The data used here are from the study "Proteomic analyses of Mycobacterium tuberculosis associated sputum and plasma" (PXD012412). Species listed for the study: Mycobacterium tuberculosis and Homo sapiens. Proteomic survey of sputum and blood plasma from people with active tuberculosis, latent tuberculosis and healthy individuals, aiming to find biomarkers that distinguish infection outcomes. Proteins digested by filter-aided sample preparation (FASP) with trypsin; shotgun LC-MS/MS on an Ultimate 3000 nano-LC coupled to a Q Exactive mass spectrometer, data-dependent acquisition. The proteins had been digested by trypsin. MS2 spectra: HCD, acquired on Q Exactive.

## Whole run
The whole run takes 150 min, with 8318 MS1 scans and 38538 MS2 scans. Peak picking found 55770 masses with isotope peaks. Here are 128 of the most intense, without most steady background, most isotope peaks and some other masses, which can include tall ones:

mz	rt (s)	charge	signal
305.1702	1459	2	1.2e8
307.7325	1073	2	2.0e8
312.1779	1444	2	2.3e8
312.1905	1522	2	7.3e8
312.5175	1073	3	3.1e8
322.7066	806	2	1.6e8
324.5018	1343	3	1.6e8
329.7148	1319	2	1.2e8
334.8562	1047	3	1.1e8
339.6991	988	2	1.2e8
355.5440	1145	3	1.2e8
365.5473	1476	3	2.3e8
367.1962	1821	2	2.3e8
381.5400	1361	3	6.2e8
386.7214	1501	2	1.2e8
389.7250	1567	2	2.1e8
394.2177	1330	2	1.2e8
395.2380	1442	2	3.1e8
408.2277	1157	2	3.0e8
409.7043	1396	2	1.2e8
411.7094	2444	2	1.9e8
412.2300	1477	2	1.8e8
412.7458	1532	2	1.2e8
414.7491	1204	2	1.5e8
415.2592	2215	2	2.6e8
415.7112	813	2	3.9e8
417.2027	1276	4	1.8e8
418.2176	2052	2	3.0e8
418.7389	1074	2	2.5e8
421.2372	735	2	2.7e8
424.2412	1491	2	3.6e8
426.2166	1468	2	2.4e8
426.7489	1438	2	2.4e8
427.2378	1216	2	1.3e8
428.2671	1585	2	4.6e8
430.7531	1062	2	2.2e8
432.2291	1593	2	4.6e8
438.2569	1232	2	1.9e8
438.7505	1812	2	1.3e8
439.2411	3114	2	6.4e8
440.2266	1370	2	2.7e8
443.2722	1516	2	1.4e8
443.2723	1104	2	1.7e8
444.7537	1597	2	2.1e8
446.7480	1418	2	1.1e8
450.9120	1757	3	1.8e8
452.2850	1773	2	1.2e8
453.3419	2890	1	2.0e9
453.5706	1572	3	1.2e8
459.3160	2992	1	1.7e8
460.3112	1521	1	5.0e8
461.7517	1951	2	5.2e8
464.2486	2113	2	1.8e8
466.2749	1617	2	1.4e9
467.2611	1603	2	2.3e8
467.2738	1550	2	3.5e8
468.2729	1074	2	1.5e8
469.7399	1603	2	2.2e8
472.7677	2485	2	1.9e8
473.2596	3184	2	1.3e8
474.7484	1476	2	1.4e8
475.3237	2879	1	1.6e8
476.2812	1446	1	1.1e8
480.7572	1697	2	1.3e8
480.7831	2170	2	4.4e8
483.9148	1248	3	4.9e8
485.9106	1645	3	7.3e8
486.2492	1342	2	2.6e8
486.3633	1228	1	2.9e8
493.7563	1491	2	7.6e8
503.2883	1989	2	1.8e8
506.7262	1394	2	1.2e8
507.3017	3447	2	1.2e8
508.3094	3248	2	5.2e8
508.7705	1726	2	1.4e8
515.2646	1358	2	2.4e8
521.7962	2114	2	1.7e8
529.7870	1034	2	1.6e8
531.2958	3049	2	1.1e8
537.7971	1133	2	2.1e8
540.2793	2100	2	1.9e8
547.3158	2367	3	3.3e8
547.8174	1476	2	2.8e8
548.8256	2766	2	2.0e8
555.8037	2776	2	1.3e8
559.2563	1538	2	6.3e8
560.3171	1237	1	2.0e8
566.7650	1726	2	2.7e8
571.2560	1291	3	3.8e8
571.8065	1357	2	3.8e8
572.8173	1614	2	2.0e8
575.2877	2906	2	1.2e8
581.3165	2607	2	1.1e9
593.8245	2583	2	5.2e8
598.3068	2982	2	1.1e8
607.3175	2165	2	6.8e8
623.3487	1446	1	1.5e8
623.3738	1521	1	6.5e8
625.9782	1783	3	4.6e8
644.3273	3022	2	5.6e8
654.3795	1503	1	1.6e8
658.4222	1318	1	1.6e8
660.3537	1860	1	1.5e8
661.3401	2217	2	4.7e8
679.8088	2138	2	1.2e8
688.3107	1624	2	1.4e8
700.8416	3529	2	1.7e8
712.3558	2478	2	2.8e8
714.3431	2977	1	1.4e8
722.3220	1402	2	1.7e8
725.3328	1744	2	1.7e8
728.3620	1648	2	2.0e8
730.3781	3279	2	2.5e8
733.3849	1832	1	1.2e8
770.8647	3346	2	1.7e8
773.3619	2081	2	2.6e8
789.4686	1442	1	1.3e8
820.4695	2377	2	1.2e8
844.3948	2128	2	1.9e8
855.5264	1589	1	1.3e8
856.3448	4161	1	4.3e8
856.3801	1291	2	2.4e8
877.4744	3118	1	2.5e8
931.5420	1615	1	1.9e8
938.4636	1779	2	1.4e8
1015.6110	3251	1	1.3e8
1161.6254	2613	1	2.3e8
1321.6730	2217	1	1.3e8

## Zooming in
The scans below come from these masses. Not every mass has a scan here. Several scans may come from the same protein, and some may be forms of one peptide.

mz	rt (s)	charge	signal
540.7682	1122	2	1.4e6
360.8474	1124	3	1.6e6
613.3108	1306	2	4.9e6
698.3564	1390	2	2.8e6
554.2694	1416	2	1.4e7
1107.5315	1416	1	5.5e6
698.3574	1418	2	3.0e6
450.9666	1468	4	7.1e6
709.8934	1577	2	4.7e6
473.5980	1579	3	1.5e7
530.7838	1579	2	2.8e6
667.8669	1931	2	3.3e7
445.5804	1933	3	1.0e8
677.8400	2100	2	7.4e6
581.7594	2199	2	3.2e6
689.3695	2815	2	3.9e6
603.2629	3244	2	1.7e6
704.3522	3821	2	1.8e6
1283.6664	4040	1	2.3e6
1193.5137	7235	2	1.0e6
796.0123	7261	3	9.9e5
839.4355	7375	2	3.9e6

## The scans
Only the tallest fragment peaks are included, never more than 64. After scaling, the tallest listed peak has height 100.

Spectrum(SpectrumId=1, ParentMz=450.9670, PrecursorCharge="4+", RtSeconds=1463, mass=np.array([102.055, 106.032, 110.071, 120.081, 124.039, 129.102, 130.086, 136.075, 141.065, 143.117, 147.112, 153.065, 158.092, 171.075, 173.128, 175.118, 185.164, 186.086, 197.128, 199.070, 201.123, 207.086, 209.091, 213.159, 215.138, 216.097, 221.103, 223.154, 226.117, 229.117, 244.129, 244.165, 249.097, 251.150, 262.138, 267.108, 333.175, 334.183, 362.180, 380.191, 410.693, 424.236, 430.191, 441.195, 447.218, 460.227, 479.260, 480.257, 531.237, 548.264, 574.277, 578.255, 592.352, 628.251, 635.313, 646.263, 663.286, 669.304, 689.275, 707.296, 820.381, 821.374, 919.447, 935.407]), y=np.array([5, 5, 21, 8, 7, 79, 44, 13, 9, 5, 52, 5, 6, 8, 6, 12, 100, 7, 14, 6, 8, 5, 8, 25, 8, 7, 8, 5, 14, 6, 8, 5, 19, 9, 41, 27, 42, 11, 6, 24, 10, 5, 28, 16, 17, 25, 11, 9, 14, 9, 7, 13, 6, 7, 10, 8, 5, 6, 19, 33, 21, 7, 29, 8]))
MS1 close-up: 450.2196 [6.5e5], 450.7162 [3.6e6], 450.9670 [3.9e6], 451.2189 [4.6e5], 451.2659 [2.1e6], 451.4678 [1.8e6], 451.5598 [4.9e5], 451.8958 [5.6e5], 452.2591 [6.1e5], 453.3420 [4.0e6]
Assignments: nothing assigned
Peptide call: unknown

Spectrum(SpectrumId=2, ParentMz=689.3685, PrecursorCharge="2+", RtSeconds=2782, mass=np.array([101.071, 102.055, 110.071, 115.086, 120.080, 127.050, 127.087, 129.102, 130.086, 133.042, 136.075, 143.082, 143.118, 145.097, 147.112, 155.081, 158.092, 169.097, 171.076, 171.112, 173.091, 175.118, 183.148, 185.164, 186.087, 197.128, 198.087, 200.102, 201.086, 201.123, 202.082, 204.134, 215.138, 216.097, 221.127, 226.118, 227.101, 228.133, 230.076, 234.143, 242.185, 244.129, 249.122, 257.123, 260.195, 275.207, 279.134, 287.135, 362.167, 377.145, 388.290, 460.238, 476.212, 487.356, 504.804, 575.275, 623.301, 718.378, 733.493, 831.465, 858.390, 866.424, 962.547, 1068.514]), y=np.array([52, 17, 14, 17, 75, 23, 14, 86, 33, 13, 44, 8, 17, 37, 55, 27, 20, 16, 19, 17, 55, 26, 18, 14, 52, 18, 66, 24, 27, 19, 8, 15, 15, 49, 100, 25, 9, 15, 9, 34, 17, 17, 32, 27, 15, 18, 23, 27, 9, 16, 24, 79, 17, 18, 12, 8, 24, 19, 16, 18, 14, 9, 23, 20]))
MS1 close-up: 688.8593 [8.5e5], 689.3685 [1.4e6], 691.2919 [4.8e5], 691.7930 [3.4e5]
Assignments: y1 +K = 147.112, y2 +K = 275.207, y3 +L = 388.290, y4 +V = 487.356, y6 +FV = 733.493, b2 +(carb)-TA = 216.097, b3 +A = 287.135, y1-H2O = 129.102, y1-NH3 = 130.086, b2-H2O = 198.087, int DFV = 362.167, int NDF = 377.145, int NDFV = 476.212, immonium E = 102.055, immonium F = 120.080
Peptide call: (carb)-TAAENDFVVLKK
Chance of being right: 65%
Not ruled out: anything else 35%

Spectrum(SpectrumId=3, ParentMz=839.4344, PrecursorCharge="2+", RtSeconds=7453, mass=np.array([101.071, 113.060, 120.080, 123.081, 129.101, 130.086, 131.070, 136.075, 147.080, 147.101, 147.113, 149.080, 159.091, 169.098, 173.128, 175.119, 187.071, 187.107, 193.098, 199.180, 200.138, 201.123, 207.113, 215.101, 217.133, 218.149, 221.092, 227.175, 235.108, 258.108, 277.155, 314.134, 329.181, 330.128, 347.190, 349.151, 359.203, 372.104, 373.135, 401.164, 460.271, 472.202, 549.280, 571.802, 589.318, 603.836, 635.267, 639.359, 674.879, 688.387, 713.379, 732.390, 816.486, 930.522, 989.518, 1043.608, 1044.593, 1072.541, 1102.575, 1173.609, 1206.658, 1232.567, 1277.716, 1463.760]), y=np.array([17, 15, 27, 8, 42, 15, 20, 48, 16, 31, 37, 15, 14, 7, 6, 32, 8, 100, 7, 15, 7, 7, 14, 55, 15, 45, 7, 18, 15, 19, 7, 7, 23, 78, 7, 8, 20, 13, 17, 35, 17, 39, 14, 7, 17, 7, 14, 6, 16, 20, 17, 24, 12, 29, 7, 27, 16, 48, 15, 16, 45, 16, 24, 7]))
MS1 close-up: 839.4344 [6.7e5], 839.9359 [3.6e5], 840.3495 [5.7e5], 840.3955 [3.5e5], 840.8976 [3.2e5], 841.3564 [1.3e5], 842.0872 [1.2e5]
Assignments: y1 +K = 147.113, y2 +A = 218.149, y3 +E = 347.190, y4 +L = 460.271, y5 +E = 589.318, y6 +V = 688.387, y7 +K = 816.486, y8 +N = 930.522, y9 +L = 1043.608, y10 +Y = 1206.658, y10²⁺ = 603.836, y11 +A = 1277.716, y11²⁺ = 639.359, y12²⁺ +A = 674.879, y13 +D = 1463.760, y13²⁺ = 732.390, b2 +DV = 215.101, b3 +D = 330.128, b4 +A = 401.164, b5 +A = 472.202, b6 +Y = 635.267, y1-H2O = 129.101, y1-NH3 = 130.086, y2-H2O = 200.138, y2-NH3 = 201.123, y3-H2O = 329.181, b10-NH3 = 1072.541, a2 = 187.107, int DA = 187.071, int AY-CO = 207.113, int AY = 235.108, int DAA = 258.108, int YL = 277.155, immonium Y = 136.075
Peptide call: DVDAAYLNKVELEAK
Chance of being right: 99%

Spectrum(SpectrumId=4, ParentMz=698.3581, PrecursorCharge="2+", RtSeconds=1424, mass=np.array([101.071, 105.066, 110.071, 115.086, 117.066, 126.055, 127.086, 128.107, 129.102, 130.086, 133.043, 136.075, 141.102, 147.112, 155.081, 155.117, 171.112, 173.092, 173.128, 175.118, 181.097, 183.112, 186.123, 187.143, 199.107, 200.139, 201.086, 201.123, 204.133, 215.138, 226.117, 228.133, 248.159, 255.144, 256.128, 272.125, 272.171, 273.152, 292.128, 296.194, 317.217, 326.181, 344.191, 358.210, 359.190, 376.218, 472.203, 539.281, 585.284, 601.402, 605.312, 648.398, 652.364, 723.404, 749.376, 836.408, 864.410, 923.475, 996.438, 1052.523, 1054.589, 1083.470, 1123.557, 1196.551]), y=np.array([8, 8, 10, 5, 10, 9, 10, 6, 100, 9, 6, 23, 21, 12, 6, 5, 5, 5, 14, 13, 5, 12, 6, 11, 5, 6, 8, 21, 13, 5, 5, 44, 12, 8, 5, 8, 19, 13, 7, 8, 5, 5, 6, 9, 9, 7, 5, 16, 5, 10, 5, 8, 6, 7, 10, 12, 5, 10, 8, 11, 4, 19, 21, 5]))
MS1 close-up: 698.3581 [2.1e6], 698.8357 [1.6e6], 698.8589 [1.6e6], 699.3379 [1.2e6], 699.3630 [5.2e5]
Assignments: y1 +K = 147.112, y2 +T = 248.159, y3 +Q = 376.218, y4 +Y = 539.281, y5 +L = 652.364, y6 +A = 723.404, y8 +AE = 923.475, y9 +E = 1052.523, y10 +A = 1123.557, b2 +(cam)-SK = 273.152, b3 +A = 344.191, y1-H2O = 129.102, y1-NH3 = 130.086, y3-H2O = 358.210, y3-NH3 = 359.190, b2-H2O = 255.144, b2-NH3 = 256.128, b3-H2O = 326.181, a1 = 117.066, int AEA = 272.125, immonium Q = 101.071, immonium Y = 136.075
Peptide call: (cam)-SKAEAEALYQTK
Chance of being right: 55%
Not ruled out: SK(cam)AEAEALYQTK 20%; anything else 25%
The doubt is over which residue is modified.

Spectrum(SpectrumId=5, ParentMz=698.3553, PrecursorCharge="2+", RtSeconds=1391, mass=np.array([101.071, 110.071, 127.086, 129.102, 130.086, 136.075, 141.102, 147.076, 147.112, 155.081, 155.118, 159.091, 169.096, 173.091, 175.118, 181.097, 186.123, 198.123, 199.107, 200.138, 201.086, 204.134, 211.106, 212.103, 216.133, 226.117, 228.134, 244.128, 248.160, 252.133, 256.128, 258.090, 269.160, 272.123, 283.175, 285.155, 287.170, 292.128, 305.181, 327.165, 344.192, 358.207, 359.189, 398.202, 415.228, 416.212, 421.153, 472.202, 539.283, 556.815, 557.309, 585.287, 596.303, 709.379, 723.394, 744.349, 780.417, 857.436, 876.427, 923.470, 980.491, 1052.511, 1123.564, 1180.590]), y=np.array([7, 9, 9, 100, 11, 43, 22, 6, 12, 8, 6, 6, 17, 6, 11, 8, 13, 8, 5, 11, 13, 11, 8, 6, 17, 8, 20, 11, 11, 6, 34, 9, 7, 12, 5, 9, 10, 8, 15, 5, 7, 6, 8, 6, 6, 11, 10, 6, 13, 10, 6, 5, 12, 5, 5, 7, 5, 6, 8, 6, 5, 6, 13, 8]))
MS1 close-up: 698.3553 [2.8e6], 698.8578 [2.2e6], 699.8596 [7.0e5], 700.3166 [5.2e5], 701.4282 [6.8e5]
Assignments: y1 +K = 147.112, y2 +T = 248.160, y4 +YQ = 539.283, y6 +AL = 723.394, y8 +AE(cam) = 980.491, y10 +AE = 1180.590, b2 +SK = 216.133, b3 +A = 287.170, b4 +E = 416.212, b7 +AE(cam)A = 744.349, b8 +L = 857.436, y1-H2O = 129.102, y1-NH3 = 130.086, y3-H2O = 358.207, y3-NH3 = 359.189, b2-H2O = 198.123, b2-NH3 = 199.107, b3-H2O = 269.160, b4-H2O = 398.202, int AEA = 272.123, immonium Q = 101.071, immonium Y = 136.075
Peptide call: SKAEAE(cam)ALYQTK
Chance of being right: 70%
Not ruled out: anything else 30%

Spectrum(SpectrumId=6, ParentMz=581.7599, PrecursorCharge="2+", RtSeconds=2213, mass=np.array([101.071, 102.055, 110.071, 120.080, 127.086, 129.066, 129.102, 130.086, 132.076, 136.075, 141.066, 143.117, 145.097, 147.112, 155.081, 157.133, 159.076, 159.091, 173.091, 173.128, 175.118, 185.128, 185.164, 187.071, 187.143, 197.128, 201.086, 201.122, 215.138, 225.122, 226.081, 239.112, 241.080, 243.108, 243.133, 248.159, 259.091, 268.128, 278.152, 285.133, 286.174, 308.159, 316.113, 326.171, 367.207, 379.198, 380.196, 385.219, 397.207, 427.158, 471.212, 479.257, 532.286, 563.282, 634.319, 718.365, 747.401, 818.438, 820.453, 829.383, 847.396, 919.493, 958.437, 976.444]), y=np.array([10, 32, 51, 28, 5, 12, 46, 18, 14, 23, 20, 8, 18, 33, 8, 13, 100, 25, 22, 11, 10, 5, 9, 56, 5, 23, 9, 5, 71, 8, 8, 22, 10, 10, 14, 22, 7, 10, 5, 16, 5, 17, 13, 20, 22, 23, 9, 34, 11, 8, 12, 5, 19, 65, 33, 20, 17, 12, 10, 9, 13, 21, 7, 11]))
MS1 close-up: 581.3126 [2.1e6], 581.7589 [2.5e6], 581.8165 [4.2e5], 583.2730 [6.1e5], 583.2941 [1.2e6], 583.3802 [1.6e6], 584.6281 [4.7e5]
Assignments: y1 +K = 147.112, y2 +T = 248.159, y3 +H = 385.219, y4 +F = 532.286, y5 +W = 718.365, y7 +EE = 976.444, b2 +DA = 187.071, b3 +E = 316.113, y1-H2O = 129.102, y1-NH3 = 130.086, y3-H2O = 367.207, y7-H2O = 958.437, a2 = 159.076, int WFH = 471.212, immonium E = 102.055, immonium H = 110.071, immonium F = 120.080, immonium W = 159.091
Peptide call: DAEEWFHTK
Chance of being right: 99%
Probably mixed in: EITALAPSTMK, charge 2, m/z 581.31; its peaks: b2 = 243.133, y2 = 278.152, y3 = 379.198, y5 = 563.282, y6 = 634.319, y7 = 747.401, y8 = 818.438, y9 = 919.493

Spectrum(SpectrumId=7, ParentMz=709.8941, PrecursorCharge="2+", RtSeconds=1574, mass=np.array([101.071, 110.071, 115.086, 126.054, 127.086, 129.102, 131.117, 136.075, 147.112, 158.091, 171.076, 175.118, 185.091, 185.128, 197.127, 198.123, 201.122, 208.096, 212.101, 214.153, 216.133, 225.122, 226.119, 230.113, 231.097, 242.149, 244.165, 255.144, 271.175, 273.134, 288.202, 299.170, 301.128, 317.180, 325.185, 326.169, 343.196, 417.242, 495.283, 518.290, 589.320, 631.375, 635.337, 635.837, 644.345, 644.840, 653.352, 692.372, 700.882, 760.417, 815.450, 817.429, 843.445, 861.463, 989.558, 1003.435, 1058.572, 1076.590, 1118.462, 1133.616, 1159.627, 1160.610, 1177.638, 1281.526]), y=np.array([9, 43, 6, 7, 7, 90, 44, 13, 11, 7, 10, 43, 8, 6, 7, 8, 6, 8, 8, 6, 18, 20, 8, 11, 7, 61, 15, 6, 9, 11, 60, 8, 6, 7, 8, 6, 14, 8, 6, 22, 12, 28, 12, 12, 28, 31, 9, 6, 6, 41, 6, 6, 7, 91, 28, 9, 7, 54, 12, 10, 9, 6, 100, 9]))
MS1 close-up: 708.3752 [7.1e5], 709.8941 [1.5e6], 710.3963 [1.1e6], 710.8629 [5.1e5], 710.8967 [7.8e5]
Assignments: y1 +R = 175.118, y2 +L = 288.202, y3 +E = 417.242, y4 +T = 518.290, y5 +I = 631.375, y6 +E = 760.417, y7 +T = 861.463, y8 +K = 989.558, y8²⁺ = 495.283, y9 +S = 1076.590, y10 +T = 1177.638, y10²⁺ = 589.320, y11²⁺ +Q = 653.352, b2 +IQ = 242.149, b3 +T = 343.196, y1-NH3 = 158.091, y2-NH3 = 271.175, y9-H2O = 1058.572, y10-H2O = 1159.627, y10-NH3 = 1160.610, y11-H2O²⁺ = 644.345, y11-NH3²⁺ = 644.840, b2-NH3 = 225.122, b3-H2O = 325.185, b3-NH3 = 326.169, a2 = 214.153, prec-H2O²⁺ = 700.882, int SK-H2O = 198.123, int QT-H2O = 212.101, int SK = 216.133, int QT = 230.113, int TE = 231.097, int TSK-H2O = 299.170, int TSK = 317.180, immonium Q = 101.071
Peptide call: IQTSKTEITELR
Chance of being right: 99%

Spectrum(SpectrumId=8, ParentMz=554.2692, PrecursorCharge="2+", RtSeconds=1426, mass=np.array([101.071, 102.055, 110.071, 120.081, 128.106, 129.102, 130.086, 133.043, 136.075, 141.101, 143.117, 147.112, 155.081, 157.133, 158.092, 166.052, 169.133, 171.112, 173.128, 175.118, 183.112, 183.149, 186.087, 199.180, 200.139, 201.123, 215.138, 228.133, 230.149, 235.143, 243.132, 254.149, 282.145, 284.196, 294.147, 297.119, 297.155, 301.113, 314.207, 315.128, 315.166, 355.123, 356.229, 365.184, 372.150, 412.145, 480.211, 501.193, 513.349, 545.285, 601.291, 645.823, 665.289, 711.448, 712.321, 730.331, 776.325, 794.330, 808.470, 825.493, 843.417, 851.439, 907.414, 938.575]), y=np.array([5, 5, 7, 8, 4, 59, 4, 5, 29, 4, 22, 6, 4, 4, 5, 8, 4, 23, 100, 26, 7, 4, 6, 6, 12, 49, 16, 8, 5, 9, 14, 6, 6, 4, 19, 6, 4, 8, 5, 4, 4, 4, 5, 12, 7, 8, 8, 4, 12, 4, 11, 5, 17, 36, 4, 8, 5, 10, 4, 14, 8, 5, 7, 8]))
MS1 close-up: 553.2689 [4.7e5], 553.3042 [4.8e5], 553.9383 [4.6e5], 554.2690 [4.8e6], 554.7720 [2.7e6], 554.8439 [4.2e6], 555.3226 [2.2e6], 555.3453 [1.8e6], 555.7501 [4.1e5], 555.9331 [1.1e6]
Assignments: y1 +M(ox) = 166.052, y2 +K = 294.147, y3 +A = 365.184, y4 +D = 480.211, y6 +GQ = 665.289, y7 +E = 794.330, y8 +L = 907.414, b2 +SL = 201.123, b3 +L = 314.207, y2-CH4SO = 230.149, y6-CH4SO = 601.291, y7-CH4SO = 730.331, y7-H2O = 776.325, y8-CH4SO = 843.417, b2-H2O = 183.112, a2 = 173.128, int EGQ-H2O = 297.119, int GQD = 301.113, int EGQ = 315.128, int DAK = 315.166, int GQDA = 372.150, immonium Q = 101.071, immonium E = 102.055
Peptide call: SLLEGQDAKM(ox)
Chance of being right: 99%

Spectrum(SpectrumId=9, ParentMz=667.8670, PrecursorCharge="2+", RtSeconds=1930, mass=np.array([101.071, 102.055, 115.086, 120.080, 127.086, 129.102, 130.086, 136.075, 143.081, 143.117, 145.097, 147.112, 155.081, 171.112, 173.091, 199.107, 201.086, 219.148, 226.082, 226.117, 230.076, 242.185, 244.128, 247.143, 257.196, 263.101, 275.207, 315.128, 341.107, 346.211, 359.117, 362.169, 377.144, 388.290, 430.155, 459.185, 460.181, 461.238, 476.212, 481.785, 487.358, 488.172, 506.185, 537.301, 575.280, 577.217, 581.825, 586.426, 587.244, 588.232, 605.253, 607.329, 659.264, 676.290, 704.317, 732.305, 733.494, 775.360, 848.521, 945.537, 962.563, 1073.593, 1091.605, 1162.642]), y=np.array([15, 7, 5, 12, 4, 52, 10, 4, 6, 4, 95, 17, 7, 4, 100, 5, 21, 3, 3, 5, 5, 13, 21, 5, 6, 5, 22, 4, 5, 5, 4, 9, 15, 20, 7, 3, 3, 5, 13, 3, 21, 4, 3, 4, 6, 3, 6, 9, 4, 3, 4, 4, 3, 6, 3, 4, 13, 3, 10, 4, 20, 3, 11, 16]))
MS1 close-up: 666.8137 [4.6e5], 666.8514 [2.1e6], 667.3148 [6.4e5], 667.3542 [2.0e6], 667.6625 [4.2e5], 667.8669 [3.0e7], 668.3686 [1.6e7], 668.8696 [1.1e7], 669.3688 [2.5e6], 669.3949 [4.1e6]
Assignments: y1 +K = 147.112, y2 +K = 275.207, y3 +L = 388.290, y4 +V = 487.358, y5 +V = 586.426, y6 +F = 733.494, y7 +D = 848.521, y8 +N = 962.563, y8²⁺ = 481.785, y9 +E = 1091.605, y10 +A = 1162.642, y10²⁺ = 581.825, b2 +TA = 173.091, b3 +A = 244.128, y1-H2O = 129.102, y1-NH3 = 130.086, y2-H2O = 257.196, y8-NH3 = 945.537, y9-H2O = 1073.593, y9-H2O²⁺ = 537.301, b2-H2O = 155.081, b3-H2O = 226.117, a2 = 145.097, int AA-CO = 115.086, int AA = 143.081, int AE = 201.086, int FV-CO = 219.148, int ND = 230.076, int LK = 242.185, int FV = 247.143, int DF = 263.101, int AEN = 315.128, int END-H2O = 341.107, int FVV = 346.211, int END = 359.117, int DFV = 362.169, int NDF = 377.144, int AEND = 430.155, int DFVV = 461.238, int NDFV = 476.212, int ENDF = 506.185, immonium E = 102.055, immonium F = 120.080
Peptide call: TAAENDFVVLKK
Chance of being right: 99%

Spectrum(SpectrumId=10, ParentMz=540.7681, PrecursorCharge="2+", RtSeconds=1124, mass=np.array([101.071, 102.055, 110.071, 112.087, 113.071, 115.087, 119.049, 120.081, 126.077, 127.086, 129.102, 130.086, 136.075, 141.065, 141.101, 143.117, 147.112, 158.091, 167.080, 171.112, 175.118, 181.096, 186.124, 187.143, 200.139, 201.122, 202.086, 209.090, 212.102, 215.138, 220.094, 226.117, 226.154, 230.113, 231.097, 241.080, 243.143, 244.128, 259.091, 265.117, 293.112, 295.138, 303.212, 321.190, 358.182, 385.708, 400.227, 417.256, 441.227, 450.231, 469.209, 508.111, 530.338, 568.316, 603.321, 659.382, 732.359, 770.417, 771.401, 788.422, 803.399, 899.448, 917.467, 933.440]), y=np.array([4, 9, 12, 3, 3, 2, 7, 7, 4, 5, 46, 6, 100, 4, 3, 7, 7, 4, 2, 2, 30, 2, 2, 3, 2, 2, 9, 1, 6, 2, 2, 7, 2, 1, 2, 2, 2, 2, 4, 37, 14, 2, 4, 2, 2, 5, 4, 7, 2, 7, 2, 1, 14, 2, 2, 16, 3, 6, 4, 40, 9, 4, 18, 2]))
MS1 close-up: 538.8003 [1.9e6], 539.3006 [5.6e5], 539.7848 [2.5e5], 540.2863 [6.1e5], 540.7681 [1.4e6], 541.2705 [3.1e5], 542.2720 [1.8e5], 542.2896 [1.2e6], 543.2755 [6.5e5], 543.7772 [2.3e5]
Assignments: y1 +R = 175.118, y2 +K = 303.212, y3 +N = 417.256, y4 +I = 530.338, y5 +E = 659.382, y6 +E = 788.422, y7 +E = 917.467, b2 +YE = 293.112, y1-NH3 = 158.091, y3-NH3 = 400.227, y5-H2O²⁺ = 321.190, y6-H2O = 770.417, y6-NH3 = 771.401, y6-H2O²⁺ = 385.708, y7-H2O = 899.448, y7-H2O²⁺ = 450.231, a2 = 265.117, int EE-CO = 231.097, int EE-H2O = 241.080, int NK = 243.143, int EE = 259.091, immonium E = 102.055, immonium R-NH3 = 112.087, immonium Y = 136.075
Peptide call: YEEEINKR
Chance of being right: 99%

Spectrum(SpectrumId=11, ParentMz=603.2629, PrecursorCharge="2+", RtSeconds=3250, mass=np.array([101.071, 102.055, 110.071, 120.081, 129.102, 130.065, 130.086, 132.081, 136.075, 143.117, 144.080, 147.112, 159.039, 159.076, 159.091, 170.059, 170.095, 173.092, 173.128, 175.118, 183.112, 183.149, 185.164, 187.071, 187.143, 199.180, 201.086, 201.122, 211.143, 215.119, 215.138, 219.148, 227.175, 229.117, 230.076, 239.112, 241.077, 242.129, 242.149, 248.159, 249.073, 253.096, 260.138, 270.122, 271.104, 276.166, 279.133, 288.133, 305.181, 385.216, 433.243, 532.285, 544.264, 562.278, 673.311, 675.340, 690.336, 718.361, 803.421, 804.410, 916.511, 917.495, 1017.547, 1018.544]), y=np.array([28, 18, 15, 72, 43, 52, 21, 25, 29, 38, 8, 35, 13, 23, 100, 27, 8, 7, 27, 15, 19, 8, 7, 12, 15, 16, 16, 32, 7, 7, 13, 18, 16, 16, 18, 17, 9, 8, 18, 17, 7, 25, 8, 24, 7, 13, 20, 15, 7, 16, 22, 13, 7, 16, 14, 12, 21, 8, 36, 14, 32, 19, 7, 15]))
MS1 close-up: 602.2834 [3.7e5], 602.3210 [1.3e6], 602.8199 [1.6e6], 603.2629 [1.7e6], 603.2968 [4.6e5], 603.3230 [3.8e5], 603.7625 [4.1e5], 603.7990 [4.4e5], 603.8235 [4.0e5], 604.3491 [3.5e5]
Compared with scan 6, the neutral mass is about 43.01 Da heavier. Recurring here: scan 6's y1, y2, y3, y4 and y5. Shifted by that mass: scan 6's b2 to 230.076.
Assignments: y1 +K = 147.112, y2 +T = 248.159, y3 +H = 385.216, y4 +F = 532.285, y5 +W = 718.361, b1 +(carb)-D = 159.039, b2 +A = 230.076, y1-H2O = 129.102, y1-NH3 = 130.086, immonium E = 102.055, immonium H = 110.071, immonium F = 120.081, immonium W = 159.091
Peptide call: (carb)-DAEEWFHTK
Chance of being right: 65%
Not ruled out: anything else 35%

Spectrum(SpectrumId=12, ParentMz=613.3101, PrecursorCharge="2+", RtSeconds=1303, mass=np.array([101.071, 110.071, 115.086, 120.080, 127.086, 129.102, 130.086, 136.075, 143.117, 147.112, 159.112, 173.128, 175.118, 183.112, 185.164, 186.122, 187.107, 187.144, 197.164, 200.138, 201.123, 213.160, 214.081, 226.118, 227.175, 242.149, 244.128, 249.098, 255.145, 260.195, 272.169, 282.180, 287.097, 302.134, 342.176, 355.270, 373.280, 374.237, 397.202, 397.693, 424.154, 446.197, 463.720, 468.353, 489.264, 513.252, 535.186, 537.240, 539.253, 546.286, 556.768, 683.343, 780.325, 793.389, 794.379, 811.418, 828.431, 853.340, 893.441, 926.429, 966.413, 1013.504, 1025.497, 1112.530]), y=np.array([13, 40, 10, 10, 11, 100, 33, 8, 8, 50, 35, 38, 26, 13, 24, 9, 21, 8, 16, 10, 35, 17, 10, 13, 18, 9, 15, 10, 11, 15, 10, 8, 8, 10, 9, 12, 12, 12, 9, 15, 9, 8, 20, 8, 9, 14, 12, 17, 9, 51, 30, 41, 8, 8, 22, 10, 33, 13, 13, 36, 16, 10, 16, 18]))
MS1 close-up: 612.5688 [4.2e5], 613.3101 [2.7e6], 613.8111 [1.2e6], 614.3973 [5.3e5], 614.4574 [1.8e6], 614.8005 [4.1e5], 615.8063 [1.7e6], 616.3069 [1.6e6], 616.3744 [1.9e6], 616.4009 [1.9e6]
Assignments: y1 +K = 147.112, y2 +L = 260.195, y3 +N = 374.237, y4 +D = 489.264, y5 +G = 546.286, y6 +H = 683.343, y6²⁺ = 342.176, y8 +DQ = 926.429, y8²⁺ = 463.720, y9 +V = 1025.497, y9²⁺ = 513.252, y10 +S = 1112.530, y10²⁺ = 556.768, b2 +IS = 201.123, y1-H2O = 129.102, y1-NH3 = 130.086, y7-H2O = 793.389, y7-NH3 = 794.379, y7-NH3²⁺ = 397.693, b2-H2O = 183.112, b3-H2O = 282.180, b4-H2O = 397.202, a2 = 173.128, int SV-CO = 159.112, int SV = 187.107, int GDN = 287.097, int SVD = 302.134, int HGDN = 424.154, immonium Q = 101.071, immonium H = 110.071
Peptide call: ISVDQHGDNLK
Chance of being right: 99%

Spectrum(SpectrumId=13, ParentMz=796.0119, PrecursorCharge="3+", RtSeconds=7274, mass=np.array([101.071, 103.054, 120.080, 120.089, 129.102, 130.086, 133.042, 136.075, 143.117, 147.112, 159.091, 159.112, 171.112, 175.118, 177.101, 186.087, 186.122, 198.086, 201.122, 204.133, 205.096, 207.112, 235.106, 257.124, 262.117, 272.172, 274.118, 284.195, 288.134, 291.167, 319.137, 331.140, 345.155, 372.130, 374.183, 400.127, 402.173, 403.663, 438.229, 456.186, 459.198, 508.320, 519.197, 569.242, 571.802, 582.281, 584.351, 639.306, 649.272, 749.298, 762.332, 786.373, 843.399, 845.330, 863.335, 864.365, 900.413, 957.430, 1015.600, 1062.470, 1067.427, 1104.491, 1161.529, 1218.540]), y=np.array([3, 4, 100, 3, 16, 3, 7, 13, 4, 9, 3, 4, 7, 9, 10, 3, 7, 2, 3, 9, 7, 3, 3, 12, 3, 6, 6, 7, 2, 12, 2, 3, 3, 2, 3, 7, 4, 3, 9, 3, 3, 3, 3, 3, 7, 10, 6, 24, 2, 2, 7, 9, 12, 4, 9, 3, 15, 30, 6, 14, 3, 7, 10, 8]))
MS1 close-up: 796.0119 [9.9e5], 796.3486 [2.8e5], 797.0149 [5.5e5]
Assignments: y1 +K = 147.112, y2 +G = 204.133, y3 +S = 291.167, y4 +F = 438.229, y6 +GS = 582.281, y7 +G = 639.306, y8 +F = 786.373, y9 +G = 843.399, y10 +G = 900.413, y11 +G = 957.430, y12 +F = 1104.491, y13 +G = 1161.529, y14 +G = 1218.540, y17²⁺ +FGT = 762.332, b2 +QG = 186.087, b3 +A = 257.124, b8 = 749.298, b10 +GG = 863.335, b12 +FG = 1067.427, y1-H2O = 129.102, y1-NH3 = 130.086, y2-H2O = 186.122, b4-NH3 = 400.127, b10-H2O = 845.330, a1 = 101.071, int FG-CO = 177.101, int FG = 205.096, int SF-CO = 207.112, int SF = 235.106, int FGG = 262.117, int GGFG = 319.137, immonium F = 120.080, immonium C(cam) = 133.042
Peptide call: QGAC(cam)FGGAGGFGTGGFGGGFGGSFSGK
Chance of being right: 99%

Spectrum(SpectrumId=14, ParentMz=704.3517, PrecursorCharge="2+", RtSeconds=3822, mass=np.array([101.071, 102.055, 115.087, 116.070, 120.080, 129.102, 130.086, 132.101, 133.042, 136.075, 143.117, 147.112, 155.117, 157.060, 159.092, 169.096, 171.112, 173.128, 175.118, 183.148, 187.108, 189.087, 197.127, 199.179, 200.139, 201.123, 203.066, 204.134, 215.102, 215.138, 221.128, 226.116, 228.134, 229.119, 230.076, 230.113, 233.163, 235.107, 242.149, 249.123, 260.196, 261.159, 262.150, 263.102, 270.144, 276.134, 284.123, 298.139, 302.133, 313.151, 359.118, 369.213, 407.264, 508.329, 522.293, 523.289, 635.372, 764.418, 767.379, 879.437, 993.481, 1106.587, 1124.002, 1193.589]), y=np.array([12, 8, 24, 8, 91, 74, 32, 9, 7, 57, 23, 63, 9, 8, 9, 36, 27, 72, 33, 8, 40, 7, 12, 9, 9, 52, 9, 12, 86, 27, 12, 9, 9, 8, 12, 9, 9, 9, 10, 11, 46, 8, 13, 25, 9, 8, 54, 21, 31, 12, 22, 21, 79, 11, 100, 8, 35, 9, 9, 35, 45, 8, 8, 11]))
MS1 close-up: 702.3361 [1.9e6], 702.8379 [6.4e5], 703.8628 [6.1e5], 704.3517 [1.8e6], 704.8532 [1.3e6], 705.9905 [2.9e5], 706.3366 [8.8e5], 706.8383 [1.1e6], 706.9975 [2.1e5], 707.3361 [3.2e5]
Assignments: y1 +K = 147.112, y2 +L = 260.196, y3 +F = 407.264, y4 +N(deam) = 522.293, y5 +I = 635.372, y6 +E = 764.418, y7 +D = 879.437, y8 +N = 993.481, y9 +L = 1106.587, y10 +S = 1193.589, b2 +VD = 215.102, b3 +S = 302.133, y1-H2O = 129.102, y1-NH3 = 130.086, b3-H2O = 284.123, a2 = 187.108, int SL-CO = 173.128, int LN-CO = 200.139, int SL = 201.123, int DS = 203.066, int LN = 228.134, int IN(deam) = 229.119, int ND = 230.076, int FL-CO = 233.163, int N(deam)F-CO = 235.107, int FL = 261.159, int N(deam)F = 263.102, int NDE = 359.118, immonium E = 102.055, immonium F = 120.080
Peptide call: VDSLNDEIN(deam)FLK
Chance of being right: 99%

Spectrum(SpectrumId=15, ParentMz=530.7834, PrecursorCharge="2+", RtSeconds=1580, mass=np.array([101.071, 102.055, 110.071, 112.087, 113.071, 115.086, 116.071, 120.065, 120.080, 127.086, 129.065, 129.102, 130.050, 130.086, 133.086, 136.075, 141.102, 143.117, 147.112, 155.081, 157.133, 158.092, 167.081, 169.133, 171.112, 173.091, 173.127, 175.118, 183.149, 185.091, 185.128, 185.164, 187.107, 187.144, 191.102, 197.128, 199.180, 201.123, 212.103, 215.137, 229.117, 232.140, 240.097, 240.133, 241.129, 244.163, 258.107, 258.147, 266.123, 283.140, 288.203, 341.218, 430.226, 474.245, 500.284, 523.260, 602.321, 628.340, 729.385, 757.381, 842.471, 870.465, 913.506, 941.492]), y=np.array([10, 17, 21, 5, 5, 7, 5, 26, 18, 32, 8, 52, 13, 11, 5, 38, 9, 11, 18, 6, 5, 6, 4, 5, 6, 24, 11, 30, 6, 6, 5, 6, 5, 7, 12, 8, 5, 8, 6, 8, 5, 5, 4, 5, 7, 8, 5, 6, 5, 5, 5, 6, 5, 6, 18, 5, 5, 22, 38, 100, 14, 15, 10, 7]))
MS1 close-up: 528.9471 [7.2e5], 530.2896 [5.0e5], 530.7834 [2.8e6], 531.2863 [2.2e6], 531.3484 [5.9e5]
Assignments: y1 +T = 120.065, y2 +A = 191.102, b4 = 500.284, b5 +Q = 628.340, b6 +E = 757.381, b7 +I = 870.465, y1-H2O = 102.055, y2-H2O = 173.091, b2-NH3 = 241.129, a6 = 729.385, a7 = 842.471, immonium Q = 101.071, immonium R-NH3 = 112.087
Peptide call: TRLEQEIAT
Chance of being right: 99%

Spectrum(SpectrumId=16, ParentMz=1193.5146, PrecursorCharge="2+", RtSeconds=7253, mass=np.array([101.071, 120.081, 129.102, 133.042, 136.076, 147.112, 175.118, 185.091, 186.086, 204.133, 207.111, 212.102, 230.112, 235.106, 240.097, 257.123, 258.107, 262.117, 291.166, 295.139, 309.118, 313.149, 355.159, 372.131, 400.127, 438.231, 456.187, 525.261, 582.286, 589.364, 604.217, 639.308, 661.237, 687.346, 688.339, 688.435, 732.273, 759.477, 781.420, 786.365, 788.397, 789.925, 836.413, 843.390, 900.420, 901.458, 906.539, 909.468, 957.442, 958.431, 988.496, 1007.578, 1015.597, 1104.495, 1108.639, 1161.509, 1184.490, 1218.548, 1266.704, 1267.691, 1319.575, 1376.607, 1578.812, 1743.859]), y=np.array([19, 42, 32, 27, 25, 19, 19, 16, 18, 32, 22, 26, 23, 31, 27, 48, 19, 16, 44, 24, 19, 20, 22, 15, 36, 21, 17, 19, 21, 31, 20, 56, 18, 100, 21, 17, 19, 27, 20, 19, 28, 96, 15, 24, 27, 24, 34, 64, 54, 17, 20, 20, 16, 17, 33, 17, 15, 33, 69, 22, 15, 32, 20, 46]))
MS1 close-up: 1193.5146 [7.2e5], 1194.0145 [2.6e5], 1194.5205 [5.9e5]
The same neutral mass as scan 13, in a different charge state and at about the same time. The peaks in common include that scan's y6, y7, y8, y9, y10, y11, y12 and y14.
Assignments: y1 +K = 147.112, y2 +G = 204.133, y3 +S = 291.166, y4 +F = 438.231, y5 +S = 525.261, y6 +G = 582.286, y7 +G = 639.308, y8 +F = 786.365, y9 +G = 843.390, y10 +G = 900.420, y11 +G = 957.442, y12 +F = 1104.495, y14 +GG = 1218.548, y15 +T = 1319.575, y16 +G = 1376.607, b2 +QG = 186.086, b3 +A = 257.123, y1-H2O = 129.102, b3-NH3 = 240.097, b4-NH3 = 400.127, b6-NH3 = 604.217, b7-NH3 = 661.237, b8-NH3 = 732.273, a1 = 101.071, prec-H2O²⁺ = 1184.490, int FGG = 262.117, immonium F = 120.081, immonium C(cam) = 133.042
Peptide call: QGAC(cam)FGGAGGFGTGGFGGGFGGSFSGK
Chance of being right: 99%

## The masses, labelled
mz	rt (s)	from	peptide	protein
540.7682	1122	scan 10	YEEEINKR	KRT4 (or a close relative), a contaminant
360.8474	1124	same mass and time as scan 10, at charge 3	YEEEINKR	KRT4 (or a close relative), a contaminant
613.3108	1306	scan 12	ISVDQHGDNLK	KRT4 (or a close relative), a contaminant
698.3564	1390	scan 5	SKAEAE(cam)ALYQTK (uncertain)	KRT4 (or a close relative), a contaminant, if the peptide is right
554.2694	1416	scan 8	SLLEGQDAKM(ox)	KRT13 (or a close relative), a contaminant
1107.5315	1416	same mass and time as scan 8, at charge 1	SLLEGQDAKM(ox)	KRT13 (or a close relative), a contaminant
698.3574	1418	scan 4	(cam)-SKAEAEALYQTK (uncertain)	KRT4 (or a close relative), a contaminant, if the peptide is right
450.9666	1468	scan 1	unknown	-
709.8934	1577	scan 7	IQTSKTEITELR	KRT13 (or a close relative), a contaminant
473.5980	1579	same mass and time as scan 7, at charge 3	IQTSKTEITELR	KRT13 (or a close relative), a contaminant
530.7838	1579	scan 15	TRLEQEIAT	KRT13 (or a close relative), a contaminant
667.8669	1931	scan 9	TAAENDFVVLKK	KRT4 (or a close relative), a contaminant
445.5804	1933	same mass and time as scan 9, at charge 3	TAAENDFVVLKK	KRT4 (or a close relative), a contaminant
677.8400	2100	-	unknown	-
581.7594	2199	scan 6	DAEEWFHTK	KRT13 (or a close relative), a contaminant
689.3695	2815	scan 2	(carb)-TAAENDFVVLKK (uncertain)	KRT4 (or a close relative), a contaminant, if the peptide is right
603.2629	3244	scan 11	(carb)-DAEEWFHTK (uncertain)	KRT13 (or a close relative), a contaminant, if the peptide is right
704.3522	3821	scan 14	VDSLNDEIN(deam)FLK	KRT4 (or a close relative), a contaminant
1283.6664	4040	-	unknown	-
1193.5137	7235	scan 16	QGAC(cam)FGGAGGFGTGGFGGGFGGSFSGK	KRT4 (or a close relative), a contaminant
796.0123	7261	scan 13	QGAC(cam)FGGAGGFGTGGFGGGFGGSFSGK	KRT4 (or a close relative), a contaminant
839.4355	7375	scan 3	DVDAAYLNKVELEAK	KRT4 (or a close relative), a contaminant

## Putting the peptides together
- Scans 3, 9, 10, 12, 13, 14 and 16: 6 peptides of Keratin, type II cytoskeletal 4 (KRT4, P19013), a common contaminant. These scans cover residues 70-96, 227-273 and 339-349 of its 520 residues. 1 of the peptides could also come from a close relative. Scans 2, 4 and 5 may belong here too.
- Scans 6, 7, 8 and 15: 4 peptides of Keratin, type I cytoskeletal 13 (KRT13, P13646), a common contaminant. These scans cover residues 291-299, 314-325, 396-404 and 407-416 of its 458 residues. 2 of the peptides could also come from a close relative. Scan 11 may belong here too.